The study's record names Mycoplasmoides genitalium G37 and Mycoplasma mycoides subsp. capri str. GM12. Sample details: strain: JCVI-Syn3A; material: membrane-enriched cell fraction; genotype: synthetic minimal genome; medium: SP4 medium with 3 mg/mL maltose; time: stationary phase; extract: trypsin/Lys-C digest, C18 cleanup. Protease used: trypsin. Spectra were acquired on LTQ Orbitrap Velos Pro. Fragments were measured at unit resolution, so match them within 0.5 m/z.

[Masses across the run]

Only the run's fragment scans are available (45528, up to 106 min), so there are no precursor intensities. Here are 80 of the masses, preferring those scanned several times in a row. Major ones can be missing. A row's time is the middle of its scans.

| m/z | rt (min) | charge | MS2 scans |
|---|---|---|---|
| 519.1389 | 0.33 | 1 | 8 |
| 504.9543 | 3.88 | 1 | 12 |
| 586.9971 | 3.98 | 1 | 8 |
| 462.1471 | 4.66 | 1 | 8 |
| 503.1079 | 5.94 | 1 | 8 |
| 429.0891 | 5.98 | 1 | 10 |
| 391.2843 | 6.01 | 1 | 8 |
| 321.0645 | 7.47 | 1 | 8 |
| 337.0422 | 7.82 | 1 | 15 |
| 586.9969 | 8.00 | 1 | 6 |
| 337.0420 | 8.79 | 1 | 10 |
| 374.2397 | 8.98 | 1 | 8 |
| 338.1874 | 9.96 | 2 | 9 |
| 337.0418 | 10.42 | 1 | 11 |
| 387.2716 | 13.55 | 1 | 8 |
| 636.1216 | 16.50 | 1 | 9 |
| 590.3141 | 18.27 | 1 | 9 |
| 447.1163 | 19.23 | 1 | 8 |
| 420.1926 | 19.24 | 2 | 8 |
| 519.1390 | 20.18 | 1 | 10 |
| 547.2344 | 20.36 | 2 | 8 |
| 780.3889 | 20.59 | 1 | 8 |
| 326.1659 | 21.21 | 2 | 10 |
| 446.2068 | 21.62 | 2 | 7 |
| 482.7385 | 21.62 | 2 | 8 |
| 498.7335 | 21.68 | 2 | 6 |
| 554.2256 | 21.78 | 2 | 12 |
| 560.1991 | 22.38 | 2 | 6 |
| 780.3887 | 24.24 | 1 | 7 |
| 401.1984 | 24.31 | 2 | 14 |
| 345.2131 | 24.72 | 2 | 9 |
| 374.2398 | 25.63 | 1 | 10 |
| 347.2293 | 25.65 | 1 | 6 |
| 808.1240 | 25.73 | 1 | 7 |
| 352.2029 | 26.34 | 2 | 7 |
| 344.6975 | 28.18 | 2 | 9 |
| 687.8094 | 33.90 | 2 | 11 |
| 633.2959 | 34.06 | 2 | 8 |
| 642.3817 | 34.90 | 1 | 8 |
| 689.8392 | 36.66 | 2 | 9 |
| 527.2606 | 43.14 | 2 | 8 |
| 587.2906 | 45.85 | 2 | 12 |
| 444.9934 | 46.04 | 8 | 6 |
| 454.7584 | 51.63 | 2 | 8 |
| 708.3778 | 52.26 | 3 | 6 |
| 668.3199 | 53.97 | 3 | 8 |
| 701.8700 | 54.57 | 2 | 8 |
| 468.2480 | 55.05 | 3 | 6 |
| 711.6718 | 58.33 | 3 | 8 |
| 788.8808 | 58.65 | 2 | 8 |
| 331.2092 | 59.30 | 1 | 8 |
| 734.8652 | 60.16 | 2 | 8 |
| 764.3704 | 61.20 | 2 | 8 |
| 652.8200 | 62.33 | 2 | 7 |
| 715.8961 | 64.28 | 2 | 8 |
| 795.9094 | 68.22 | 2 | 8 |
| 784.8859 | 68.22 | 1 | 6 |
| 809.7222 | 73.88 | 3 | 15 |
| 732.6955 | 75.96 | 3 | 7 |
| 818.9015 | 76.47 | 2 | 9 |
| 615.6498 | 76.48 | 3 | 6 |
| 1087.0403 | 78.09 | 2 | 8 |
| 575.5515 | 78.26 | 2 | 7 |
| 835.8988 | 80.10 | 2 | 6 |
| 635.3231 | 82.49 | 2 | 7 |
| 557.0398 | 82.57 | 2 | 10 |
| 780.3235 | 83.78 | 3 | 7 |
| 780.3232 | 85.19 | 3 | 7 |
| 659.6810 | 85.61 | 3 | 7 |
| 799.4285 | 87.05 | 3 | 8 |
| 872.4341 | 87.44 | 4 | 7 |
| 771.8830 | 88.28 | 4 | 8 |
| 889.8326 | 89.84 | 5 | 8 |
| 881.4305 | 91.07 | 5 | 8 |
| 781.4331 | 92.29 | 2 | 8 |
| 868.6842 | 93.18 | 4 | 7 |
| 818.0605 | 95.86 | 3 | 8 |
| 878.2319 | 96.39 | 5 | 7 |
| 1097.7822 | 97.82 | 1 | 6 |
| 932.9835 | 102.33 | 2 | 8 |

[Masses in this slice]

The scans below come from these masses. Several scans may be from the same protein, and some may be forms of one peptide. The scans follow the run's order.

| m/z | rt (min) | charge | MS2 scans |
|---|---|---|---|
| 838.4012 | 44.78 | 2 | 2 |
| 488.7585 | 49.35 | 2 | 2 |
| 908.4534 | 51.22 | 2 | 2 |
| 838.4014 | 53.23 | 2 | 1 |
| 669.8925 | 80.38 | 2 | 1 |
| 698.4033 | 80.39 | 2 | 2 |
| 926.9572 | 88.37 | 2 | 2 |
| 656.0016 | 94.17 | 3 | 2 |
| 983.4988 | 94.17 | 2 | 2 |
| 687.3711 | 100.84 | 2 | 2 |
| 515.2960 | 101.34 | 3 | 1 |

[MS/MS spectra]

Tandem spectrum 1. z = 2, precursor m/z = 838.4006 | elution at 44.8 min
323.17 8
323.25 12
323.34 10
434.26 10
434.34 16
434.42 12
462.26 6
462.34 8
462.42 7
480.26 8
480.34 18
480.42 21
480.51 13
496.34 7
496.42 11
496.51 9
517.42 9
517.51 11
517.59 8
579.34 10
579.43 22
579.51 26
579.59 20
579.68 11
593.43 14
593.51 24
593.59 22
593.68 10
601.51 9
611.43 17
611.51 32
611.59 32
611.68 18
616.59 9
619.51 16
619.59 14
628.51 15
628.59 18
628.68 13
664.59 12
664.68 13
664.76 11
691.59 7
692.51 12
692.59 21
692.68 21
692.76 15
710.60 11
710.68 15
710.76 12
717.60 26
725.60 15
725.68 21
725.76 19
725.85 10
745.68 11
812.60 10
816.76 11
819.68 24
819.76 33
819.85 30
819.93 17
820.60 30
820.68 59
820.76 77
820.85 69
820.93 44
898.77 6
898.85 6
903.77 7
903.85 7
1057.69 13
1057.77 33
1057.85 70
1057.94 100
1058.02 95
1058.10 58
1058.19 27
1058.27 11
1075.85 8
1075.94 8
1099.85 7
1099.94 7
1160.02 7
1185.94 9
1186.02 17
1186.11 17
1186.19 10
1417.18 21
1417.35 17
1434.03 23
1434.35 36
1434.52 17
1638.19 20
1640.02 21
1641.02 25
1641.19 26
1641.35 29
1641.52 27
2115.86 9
Candidate: IETM[Oxidation]QPGSAEVNVER [0.90]
Matched peaks:
- 517.51: y4
- 616.59: y5
- 745.68: y6
- 816.76: y7
- 903.85: y8
- 1057.94: y10
- 1186.02: y11
- 593.51: y11^2+
- 1434.03: y13
- 717.60: y13^2+
- 619.51: b5
- 1160.02: b11
- 601.51: b5-18

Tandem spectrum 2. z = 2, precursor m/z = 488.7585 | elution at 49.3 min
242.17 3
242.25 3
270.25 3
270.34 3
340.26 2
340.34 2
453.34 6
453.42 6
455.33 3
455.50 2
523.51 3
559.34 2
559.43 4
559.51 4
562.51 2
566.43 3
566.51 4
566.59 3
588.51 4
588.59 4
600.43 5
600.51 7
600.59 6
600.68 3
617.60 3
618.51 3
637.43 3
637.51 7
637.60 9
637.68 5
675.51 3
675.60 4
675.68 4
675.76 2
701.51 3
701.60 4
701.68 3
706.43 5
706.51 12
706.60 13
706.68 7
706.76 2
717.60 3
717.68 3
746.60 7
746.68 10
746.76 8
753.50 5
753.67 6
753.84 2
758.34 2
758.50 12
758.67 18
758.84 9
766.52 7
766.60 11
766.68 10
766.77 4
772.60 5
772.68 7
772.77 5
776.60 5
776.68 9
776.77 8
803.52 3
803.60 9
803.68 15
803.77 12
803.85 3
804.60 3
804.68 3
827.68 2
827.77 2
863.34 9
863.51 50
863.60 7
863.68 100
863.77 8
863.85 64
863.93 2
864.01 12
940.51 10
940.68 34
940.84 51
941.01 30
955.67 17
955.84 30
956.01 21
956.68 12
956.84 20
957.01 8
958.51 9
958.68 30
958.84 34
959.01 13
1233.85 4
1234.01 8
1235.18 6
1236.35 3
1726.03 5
Candidate: IPEALYDR [0.50]
Matched peaks:
- 453.34: y3
- 566.51: y4
- 637.60: y5
- 766.60: y6
- 863.68: y7
- 340.34: b3

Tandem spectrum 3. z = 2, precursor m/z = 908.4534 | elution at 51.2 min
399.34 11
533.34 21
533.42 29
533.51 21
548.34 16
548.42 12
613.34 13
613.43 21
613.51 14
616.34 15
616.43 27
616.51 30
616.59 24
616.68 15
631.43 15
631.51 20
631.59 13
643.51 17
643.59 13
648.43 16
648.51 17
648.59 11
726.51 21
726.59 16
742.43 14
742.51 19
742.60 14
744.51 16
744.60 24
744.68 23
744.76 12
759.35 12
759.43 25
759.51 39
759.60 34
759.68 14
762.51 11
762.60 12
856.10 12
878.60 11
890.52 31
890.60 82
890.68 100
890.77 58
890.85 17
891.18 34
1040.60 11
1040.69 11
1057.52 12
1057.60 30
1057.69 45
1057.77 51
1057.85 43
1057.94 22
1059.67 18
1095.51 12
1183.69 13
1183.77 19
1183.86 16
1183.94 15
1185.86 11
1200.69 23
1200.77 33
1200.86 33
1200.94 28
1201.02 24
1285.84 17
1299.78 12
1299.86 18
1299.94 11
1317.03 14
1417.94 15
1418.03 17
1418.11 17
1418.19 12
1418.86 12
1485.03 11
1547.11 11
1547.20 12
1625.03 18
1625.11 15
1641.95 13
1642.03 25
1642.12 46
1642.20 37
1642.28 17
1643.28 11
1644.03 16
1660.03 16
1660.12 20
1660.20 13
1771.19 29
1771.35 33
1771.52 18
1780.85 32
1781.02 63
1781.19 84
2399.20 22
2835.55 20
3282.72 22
Against scan 1, this peptide measures about 140.11 Da heavier. Recurring here: scan 1's y5, y10 and y11. Moved by the same mass: scan 1's b5 to 759.51 (b6 here), b11 to 1299.86 (b12 here).
Candidate: RIETMQPGSAEVNVER [0.90]
Matched peaks:
- 616.51: y5
- 1057.77: y10
- 1185.86: y11
- 1317.03: y12
- 1418.03: y13
- 1547.11: y14
- 1660.12: y15
- 399.34: b3
- 631.51: b5
- 759.51: b6
- 1200.86: b11
- 1299.86: b12
- 1642.12: b15
- 1040.69: y10-17
- 613.43: b5-18
- 742.51: b6-17
- 1183.77: b11-17
- 1625.03: b15-17

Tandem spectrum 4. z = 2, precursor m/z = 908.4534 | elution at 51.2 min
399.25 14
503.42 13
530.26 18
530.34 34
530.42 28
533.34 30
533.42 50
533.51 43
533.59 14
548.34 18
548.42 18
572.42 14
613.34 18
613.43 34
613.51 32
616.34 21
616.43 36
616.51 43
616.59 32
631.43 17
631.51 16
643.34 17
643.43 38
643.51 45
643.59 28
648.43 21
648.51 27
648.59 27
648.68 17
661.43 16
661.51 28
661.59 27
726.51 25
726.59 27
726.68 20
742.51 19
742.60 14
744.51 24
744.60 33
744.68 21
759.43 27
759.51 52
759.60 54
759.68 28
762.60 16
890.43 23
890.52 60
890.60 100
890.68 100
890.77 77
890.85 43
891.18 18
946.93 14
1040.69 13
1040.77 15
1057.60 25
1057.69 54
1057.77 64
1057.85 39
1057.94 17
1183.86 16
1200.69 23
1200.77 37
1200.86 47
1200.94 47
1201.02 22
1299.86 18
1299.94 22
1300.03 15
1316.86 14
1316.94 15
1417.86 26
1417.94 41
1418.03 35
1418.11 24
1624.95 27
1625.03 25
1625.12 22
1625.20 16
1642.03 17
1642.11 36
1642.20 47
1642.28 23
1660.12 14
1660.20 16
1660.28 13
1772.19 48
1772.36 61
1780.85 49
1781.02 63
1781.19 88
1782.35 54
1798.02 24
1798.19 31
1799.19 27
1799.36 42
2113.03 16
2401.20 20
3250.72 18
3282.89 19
Same precursor as scan 3 and at about the same time. The peaks in common include that scan's b11, b12, b15, y5, y10, y12, y13 and y15.
Candidate: RIETMQPGSAEVNVER [0.90]
Matched peaks:
- 616.51: y5
- 1057.77: y10
- 1316.94: y12
- 1417.94: y13
- 1660.20: y15
- 399.25: b3
- 631.43: b5
- 759.60: b6
- 1200.86: b11
- 1299.94: b12
- 1642.20: b15
- 1040.77: y10-17
- 613.43: b5-18
- 742.51: b6-17
- 1183.86: b11-17
- 1624.95: b15-17

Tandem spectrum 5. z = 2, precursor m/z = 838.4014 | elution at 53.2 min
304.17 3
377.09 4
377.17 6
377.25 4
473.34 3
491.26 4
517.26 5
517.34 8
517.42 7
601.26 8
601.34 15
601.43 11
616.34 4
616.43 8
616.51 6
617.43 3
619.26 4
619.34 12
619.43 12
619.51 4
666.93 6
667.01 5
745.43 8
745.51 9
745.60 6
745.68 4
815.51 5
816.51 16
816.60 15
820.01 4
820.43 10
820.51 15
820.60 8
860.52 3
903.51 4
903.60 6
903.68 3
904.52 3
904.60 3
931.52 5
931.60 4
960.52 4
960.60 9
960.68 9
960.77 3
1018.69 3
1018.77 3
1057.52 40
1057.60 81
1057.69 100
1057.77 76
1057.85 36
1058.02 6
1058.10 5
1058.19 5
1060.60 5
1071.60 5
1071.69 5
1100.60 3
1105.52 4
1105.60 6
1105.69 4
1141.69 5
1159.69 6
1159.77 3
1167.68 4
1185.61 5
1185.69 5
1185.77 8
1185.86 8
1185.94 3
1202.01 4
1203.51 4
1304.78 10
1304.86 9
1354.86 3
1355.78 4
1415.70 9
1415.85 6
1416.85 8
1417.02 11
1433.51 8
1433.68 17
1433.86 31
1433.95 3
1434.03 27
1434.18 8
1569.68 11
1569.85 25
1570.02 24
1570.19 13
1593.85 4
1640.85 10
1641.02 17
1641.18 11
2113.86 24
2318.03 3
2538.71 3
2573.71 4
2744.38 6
Same precursor as scan 1, but 8 min later. Shared peaks include scan 1's y4, y5, y6, y7, y8, y10, y11 and y13.
Candidate: IETM[Oxidation]QPGSAEVNVER [0.90]
Matched peaks:
- 304.17: y2
- 517.34: y4
- 616.43: y5
- 745.51: y6
- 816.51: y7
- 903.68: y8
- 960.60: y9
- 1057.69: y10
- 1185.86: y11
- 666.93: y12^2+
- 1433.86: y13
- 491.26: b4
- 619.43: b5
- 860.52: b8
- 931.52: b9
- 1060.60: b10
- 1159.69: b11
- 1167.68: y11-18
- 1415.70: y13-18
- 473.34: b4-18
- 601.34: b5-18
- 1141.69: b11-18
- 1354.86: b13-18
- 1355.78: b13-17

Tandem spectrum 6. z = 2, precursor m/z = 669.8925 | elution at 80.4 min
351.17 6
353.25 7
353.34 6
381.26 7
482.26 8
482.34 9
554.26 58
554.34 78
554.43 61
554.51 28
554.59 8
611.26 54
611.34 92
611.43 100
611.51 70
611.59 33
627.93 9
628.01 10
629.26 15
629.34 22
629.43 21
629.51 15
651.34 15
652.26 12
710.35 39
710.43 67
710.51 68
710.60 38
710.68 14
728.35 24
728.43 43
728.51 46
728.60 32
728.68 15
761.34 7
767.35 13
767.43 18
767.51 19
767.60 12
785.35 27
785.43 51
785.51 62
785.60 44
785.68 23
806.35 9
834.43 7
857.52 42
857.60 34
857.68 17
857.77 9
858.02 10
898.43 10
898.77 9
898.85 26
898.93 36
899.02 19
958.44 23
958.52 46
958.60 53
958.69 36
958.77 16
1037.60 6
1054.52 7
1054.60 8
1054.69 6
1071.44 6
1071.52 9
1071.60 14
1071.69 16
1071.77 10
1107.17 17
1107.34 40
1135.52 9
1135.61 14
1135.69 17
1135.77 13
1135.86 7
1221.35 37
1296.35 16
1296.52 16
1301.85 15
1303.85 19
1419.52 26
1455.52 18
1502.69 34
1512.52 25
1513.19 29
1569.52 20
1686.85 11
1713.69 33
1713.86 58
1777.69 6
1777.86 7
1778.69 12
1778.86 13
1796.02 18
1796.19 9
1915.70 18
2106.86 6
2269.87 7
Candidate: GPIITFVGPPGVGK [0.99]
Matched peaks:
- 554.34: y6
- 611.43: y7
- 710.51: y8
- 857.52: y9
- 958.60: y10
- 1071.69: y11
- 381.26: b4
- 482.34: b5
- 629.34: b6
- 728.51: b7
- 785.51: b8
- 1135.69: b12
- 1054.60: y11-17
- 767.51: b8-18
- 353.25: a4

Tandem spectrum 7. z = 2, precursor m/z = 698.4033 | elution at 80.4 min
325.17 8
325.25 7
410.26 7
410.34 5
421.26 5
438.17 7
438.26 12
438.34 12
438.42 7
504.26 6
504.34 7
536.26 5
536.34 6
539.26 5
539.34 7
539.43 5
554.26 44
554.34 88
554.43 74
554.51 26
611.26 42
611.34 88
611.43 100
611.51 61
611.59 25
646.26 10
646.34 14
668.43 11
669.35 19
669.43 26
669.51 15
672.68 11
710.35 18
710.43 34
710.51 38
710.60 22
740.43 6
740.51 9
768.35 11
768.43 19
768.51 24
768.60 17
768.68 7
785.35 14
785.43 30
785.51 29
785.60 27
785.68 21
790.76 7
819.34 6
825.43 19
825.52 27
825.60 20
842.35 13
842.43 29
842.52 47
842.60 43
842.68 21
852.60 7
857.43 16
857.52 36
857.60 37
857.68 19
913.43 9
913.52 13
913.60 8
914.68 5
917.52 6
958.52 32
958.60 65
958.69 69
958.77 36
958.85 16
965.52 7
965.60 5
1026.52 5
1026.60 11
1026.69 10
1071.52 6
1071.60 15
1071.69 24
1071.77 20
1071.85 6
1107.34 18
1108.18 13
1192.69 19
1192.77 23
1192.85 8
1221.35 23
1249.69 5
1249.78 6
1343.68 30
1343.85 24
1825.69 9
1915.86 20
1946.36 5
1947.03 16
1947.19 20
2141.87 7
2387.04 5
Compared with scan 6, the neutral mass is about 57.02 Da heavier. Recurring here: scan 6's y6, y7, y8, y9, y10 and y11. Moved by the same mass: that scan's b4 to 438.34, b5 to 539.34, b7 to 785.43, b8 to 842.52, b12 to 1192.77.
Candidate: [Carbamidomethyl]-GPIITFVGPPGVGK [0.55]
Matched peaks:
- 554.34: y6
- 611.43: y7
- 710.51: y8
- 857.60: y9
- 958.69: y10
- 1071.69: y11
- 325.17: b3
- 438.34: b4
- 539.34: b5
- 785.43: b7
- 842.52: b8
- 1192.77: b12
- 1249.78: b13
- 421.26: b4-17
- 668.43: b6-18
- 410.26: a4

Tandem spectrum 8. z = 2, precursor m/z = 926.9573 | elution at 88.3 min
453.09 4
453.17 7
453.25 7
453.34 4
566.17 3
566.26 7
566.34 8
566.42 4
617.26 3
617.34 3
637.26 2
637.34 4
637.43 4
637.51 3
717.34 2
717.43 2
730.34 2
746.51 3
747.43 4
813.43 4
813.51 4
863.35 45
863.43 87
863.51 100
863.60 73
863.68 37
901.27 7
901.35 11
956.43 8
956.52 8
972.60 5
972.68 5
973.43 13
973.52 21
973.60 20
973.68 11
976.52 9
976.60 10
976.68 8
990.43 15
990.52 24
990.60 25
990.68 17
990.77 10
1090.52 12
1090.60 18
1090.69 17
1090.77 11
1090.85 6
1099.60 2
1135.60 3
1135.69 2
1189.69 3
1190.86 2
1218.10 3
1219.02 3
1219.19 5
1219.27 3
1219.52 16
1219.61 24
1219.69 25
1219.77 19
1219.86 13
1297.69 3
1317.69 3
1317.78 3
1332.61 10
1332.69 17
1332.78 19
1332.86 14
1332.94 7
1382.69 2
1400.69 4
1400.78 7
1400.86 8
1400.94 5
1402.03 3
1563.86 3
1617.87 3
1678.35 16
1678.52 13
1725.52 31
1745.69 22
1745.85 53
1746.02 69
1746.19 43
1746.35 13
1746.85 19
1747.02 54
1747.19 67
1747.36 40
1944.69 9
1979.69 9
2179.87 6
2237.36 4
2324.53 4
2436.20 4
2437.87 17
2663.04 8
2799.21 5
Candidate: ATANYIENIPEALYDR [0.90]
Matched peaks:
- 453.17: y3
- 566.34: y4
- 637.34: y5
- 863.51: y7
- 976.60: y8
- 1090.60: y9
- 1219.69: y10
- 1332.78: y11
- 990.60: b9
- 1400.86: b13
- 1563.86: b14
- 617.34: b6-17
- 746.51: b7-17
- 972.60: b9-18
- 973.52: b9-17
- 1382.69: b13-18

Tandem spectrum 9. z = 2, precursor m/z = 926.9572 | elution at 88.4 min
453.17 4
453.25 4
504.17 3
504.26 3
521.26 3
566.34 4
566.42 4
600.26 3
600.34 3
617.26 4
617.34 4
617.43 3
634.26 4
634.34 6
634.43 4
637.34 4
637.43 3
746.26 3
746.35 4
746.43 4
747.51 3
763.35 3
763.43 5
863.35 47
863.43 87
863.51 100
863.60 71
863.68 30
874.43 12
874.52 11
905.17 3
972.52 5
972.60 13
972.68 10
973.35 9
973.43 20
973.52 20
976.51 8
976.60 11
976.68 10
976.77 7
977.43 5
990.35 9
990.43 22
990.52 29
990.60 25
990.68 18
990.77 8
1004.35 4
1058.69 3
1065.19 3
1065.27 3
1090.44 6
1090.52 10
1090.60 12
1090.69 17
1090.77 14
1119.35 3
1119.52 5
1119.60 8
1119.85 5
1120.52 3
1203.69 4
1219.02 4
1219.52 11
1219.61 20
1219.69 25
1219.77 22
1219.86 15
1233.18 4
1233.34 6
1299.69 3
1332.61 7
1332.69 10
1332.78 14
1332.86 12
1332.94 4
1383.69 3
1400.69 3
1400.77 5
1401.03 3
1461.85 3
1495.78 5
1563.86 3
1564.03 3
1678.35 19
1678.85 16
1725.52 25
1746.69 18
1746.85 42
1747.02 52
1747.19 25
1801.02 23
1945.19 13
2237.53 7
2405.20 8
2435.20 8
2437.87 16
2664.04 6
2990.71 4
Same precursor as scan 8 and at about the same time. The peaks in common include scan 8's y3, y4, y5, y7, y8, y9, y10 and y11.
Candidate: ATANYIENIPEALYDR [0.99]
Matched peaks:
- 453.17: y3
- 566.34: y4
- 637.34: y5
- 863.51: y7
- 976.60: y8
- 1090.69: y9
- 1219.69: y10
- 1332.78: y11
- 1495.78: y12
- 521.26: b5
- 634.34: b6
- 763.43: b7
- 990.52: b9
- 1400.77: b13
- 1563.86: b14
- 1678.85: b15
- 504.26: b5-17
- 617.34: b6-17
- 746.35: b7-17
- 972.60: b9-18
- 973.52: b9-17
- 1383.69: b13-17

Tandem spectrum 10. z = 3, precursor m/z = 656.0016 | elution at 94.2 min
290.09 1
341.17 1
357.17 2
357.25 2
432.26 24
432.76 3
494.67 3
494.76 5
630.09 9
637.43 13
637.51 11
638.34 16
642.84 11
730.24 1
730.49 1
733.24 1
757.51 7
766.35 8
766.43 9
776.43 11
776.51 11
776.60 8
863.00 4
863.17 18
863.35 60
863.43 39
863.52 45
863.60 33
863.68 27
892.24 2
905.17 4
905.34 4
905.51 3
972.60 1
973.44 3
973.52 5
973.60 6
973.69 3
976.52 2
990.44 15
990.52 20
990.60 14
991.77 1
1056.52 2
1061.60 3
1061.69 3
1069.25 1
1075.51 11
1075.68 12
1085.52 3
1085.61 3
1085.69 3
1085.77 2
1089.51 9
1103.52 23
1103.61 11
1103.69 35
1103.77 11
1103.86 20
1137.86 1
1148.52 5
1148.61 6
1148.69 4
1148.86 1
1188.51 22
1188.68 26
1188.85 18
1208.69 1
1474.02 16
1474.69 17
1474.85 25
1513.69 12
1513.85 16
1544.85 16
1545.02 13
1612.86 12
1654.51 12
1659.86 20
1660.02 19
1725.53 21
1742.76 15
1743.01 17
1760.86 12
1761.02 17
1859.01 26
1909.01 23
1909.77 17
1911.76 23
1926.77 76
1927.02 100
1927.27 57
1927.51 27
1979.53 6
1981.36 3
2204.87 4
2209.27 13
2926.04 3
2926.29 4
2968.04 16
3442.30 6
Relative to scan 8, the neutral mass is about 113.08 Da heavier. Shared peaks include that scan's y5, y7 and y8. Shifted by that mass: scan 8's b9 to 1103.69 (b10 here), b13 to 1513.85 (b14 here).
Candidate: IATANYIENIPEALYDR [0.90]
Matched peaks:
- 290.09: y2
- 637.43: y5
- 766.43: y6
- 863.35: y7
- 432.26: y7^2+
- 976.52: y8
- 357.17: b4
- 990.52: b9
- 1103.69: b10
- 1513.85: b14
- 757.51: b14^2+
- 973.60: b9-17
- 1085.61: b10-18
- 1659.86: b15-17

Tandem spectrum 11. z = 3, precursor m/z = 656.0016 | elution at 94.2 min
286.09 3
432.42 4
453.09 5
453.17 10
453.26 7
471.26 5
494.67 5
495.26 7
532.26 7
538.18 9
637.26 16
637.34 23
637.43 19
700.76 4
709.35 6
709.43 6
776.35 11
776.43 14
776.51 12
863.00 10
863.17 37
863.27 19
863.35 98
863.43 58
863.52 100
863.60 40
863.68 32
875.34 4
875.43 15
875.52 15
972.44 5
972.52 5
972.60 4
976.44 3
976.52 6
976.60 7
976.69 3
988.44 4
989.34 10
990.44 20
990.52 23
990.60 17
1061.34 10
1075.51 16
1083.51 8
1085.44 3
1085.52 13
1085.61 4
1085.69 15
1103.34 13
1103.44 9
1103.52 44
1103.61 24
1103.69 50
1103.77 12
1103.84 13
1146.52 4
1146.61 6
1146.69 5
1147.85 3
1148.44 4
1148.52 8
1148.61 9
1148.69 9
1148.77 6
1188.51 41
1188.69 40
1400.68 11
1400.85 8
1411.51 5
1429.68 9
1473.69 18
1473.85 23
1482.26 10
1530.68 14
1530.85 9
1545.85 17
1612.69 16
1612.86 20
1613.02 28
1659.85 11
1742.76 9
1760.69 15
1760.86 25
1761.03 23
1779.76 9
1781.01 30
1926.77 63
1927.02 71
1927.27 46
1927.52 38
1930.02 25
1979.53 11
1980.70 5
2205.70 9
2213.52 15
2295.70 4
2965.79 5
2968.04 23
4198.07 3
The same precursor as scan 10 and at about the same time. The peaks in common include scan 10's b9, b10, y5, y7, y7^2+ and y8.
Candidate: IATANYIENIPEALYDR [0.85]
Matched peaks:
- 453.17: y3
- 637.34: y5
- 863.52: y7
- 432.42: y7^2+
- 976.60: y8
- 286.09: b3
- 471.26: b5
- 990.52: b9
- 1103.69: b10
- 1400.68: b13
- 700.76: b13^2+
- 972.52: b9-18
- 1085.69: b10-18
- 1659.85: b15-17

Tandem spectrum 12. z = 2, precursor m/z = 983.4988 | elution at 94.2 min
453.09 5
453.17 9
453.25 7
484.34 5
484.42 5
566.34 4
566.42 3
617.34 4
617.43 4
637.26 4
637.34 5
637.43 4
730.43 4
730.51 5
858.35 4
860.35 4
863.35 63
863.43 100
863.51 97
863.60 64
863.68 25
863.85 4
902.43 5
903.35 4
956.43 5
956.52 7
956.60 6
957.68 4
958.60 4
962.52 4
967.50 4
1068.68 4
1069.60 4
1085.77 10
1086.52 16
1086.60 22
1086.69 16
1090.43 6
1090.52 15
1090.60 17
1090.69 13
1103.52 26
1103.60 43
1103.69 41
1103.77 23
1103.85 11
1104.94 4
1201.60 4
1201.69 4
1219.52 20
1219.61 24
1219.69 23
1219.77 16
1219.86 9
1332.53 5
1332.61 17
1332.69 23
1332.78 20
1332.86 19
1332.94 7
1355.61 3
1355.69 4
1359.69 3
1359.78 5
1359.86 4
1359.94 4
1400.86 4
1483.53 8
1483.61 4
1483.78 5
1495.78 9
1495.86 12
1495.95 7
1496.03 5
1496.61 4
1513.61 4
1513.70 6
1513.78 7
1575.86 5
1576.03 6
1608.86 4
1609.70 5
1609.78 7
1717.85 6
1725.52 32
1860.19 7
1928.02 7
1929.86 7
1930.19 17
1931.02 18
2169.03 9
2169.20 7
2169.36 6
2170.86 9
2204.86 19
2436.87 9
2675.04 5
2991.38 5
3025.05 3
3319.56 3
Same neutral mass as scan 10, in a different charge state and at about the same time. Shared peaks include scan 10's b10, b14, y5 and y7.
Candidate: IATANYIENIPEALYDR [0.99]
Matched peaks:
- 566.34: y4
- 637.34: y5
- 863.43: y7
- 1090.60: y9
- 1219.61: y10
- 1332.69: y11
- 1495.78: y12
- 1609.78: y13
- 1103.60: b10
- 1400.86: b13
- 1513.78: b14
- 958.60: y8-18
- 1201.60: y10-18
- 617.43: b6-17
- 730.51: b7-17
- 858.35: b8-18
- 1085.77: b10-18
- 1086.60: b10-17
- 962.52: a9
- 453.17: y3 or b5-18

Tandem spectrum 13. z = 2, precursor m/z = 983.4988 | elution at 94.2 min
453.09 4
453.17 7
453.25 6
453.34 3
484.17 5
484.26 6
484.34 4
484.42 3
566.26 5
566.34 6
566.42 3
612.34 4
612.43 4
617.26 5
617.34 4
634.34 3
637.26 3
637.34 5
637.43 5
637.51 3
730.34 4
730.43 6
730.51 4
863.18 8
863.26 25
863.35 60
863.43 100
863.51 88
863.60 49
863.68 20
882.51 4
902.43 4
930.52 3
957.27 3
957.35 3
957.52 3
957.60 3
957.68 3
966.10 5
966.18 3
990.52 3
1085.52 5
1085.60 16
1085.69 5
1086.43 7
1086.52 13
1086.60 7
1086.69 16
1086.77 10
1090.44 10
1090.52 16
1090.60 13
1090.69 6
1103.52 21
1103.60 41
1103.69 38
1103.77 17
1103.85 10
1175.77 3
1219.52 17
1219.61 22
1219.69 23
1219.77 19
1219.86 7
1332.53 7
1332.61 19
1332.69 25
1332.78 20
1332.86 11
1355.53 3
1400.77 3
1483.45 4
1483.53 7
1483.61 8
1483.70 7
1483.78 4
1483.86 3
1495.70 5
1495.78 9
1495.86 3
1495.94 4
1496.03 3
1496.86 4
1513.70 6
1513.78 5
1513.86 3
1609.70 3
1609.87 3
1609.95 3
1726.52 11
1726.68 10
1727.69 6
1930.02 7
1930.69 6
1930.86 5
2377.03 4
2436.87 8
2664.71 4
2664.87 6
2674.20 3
Same precursor as scan 12 and at about the same time. Shared peaks include scan 12's y4, y5, y7, y9, y10, y11, y12 and y13.
Candidate: IATANYIENIPEALYDR [0.99]
Matched peaks:
- 566.34: y4
- 637.43: y5
- 863.43: y7
- 1090.52: y9
- 1219.69: y10
- 1332.69: y11
- 1495.78: y12
- 1609.95: y13
- 634.34: b6
- 990.52: b9
- 1103.60: b10
- 1400.77: b13
- 1513.70: b14
- 617.26: b6-17
- 730.43: b7-17
- 1085.60: b10-18
- 1086.69: b10-17

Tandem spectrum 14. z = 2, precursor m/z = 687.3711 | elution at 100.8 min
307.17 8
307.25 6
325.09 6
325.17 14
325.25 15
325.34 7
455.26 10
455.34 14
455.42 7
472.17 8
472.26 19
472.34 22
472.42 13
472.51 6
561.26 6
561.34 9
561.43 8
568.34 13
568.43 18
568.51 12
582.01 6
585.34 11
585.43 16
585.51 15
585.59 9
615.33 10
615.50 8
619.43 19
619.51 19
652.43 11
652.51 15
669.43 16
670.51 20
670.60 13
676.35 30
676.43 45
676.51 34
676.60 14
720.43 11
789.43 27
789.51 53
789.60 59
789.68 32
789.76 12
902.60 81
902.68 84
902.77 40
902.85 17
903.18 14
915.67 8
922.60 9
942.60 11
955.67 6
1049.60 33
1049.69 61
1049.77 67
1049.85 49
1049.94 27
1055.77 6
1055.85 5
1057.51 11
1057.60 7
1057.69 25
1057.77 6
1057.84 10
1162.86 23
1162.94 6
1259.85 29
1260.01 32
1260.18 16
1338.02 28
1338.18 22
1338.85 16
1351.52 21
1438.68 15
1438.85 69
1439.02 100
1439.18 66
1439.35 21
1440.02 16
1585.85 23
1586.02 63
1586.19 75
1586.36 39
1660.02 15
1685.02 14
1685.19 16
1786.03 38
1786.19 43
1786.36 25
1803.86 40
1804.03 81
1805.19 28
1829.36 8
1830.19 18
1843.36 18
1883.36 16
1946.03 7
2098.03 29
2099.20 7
Candidate: NPLFLLDEID[Carbamidomethyl]K [0.30] / NPLFLLDEIDK[Carbamidomethyl] [0.05]
Too few site-determining ions to place the modification firmly.
Matched peaks, taking the likeliest candidate:
- 561.34: y4
- 676.43: y5
- 789.60: y6
- 902.68: y7
- 1049.77: y8
- 1162.86: y9
- 582.01: y9^2+
- 1260.01: y10
- 325.25: b3
- 472.34: b4
- 585.43: b5
- 942.60: b8
- 1055.77: b9
- 307.17: b3-18
- 455.34: b4-17
- 568.43: b5-17

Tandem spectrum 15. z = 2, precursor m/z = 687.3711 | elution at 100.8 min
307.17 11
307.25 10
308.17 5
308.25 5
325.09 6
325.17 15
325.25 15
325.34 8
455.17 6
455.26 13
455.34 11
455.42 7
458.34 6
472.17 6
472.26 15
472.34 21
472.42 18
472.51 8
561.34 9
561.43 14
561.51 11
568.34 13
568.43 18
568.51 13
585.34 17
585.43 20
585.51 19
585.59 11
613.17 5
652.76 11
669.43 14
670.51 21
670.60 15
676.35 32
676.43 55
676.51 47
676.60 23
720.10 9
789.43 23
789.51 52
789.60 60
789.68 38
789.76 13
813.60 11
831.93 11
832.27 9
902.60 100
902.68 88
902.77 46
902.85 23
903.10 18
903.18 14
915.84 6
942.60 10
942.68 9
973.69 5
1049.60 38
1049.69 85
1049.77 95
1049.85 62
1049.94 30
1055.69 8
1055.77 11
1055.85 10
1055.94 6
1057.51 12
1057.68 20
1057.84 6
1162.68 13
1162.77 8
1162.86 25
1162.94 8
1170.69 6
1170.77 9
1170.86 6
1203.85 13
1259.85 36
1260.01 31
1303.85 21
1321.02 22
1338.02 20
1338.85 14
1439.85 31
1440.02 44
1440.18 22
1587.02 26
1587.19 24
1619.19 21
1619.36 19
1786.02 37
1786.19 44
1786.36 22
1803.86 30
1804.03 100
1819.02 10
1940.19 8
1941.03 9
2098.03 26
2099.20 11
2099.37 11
Candidate: NPLFLLDEIDK[Carbamidomethyl] [0.20] / NPLFLLDEID[Carbamidomethyl]K [0.15]
Too few site-determining ions to place the modification firmly.
Matched peaks, taking the likeliest candidate:
- 561.43: y4
- 676.43: y5
- 789.60: y6
- 902.60: y7
- 1049.77: y8
- 1162.86: y9
- 1259.85: y10
- 325.25: b3
- 472.34: b4
- 585.43: b5
- 813.60: b7
- 942.60: b8
- 1055.77: b9
- 1170.77: b10
- 307.17: b3-18
- 455.26: b4-17
- 568.43: b5-17
- 670.60: a6

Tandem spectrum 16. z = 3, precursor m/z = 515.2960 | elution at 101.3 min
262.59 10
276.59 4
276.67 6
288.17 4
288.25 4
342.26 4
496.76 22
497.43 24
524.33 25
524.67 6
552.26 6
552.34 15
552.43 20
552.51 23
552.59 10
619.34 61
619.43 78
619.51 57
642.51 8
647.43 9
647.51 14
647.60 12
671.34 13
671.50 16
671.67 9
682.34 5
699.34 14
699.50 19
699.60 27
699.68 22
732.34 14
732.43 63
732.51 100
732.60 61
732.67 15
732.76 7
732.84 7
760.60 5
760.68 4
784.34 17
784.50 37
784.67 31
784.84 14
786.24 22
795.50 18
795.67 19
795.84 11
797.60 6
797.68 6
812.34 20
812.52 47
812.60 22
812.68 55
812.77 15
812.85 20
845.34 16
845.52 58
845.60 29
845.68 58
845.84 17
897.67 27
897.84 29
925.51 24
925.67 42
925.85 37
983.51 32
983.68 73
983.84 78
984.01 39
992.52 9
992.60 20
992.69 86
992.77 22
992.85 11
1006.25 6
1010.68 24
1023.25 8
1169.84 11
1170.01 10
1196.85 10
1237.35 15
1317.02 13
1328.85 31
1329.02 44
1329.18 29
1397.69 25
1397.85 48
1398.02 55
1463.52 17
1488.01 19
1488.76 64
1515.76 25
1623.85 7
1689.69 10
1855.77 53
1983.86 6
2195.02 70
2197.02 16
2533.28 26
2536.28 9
Candidate: VKNPLFLLDEIDK [0.90]
Matched peaks:
- 619.43: y5
- 732.51: y6
- 845.52: y7
- 992.69: y8
- 496.76: y8^2+
- 1317.02: y11
- 342.26: b3
- 552.51: b5
- 276.67: b5^2+
- 812.68: b7
- 925.67: b8
- 1169.84: b10
- 1398.02: b12
- 524.67: a5
- 699.34: b12^2+ or b6

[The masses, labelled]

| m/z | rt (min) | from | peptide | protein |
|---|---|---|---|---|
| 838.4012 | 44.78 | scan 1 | IETM[Oxidation]QPGSAEVNVER | lon |
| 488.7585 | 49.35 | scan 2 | IPEALYDR (uncertain) | lon, if the peptide is right |
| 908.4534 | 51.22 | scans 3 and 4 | RIETMQPGSAEVNVER | lon |
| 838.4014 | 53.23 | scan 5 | IETM[Oxidation]QPGSAEVNVER | lon |
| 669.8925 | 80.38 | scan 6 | GPIITFVGPPGVGK | lon |
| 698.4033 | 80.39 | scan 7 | [Carbamidomethyl]-GPIITFVGPPGVGK (uncertain) | lon, if the peptide is right |
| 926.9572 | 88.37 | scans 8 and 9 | ATANYIENIPEALYDR | lon |
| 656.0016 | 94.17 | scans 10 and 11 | IATANYIENIPEALYDR | lon |
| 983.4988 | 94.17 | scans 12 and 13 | IATANYIENIPEALYDR | lon |
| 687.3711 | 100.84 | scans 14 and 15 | NPLFLLDEID[Carbamidomethyl]K (only a guess) | lon, if the peptide is right |
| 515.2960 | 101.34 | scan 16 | VKNPLFLLDEIDK | lon |

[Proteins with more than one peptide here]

- Scans 1, 3, 4, 5, 6, 8, 9, 10, 11, 12, 13 and 16: 6 peptides of Lon protease (lon, Q6MTF4, Mycoplasma mycoides). These scans cover residues 297-312, 369-382, 435-447 and 489-505 of its 796 residues. Scans 2, 7, 14 and 15 may belong here too.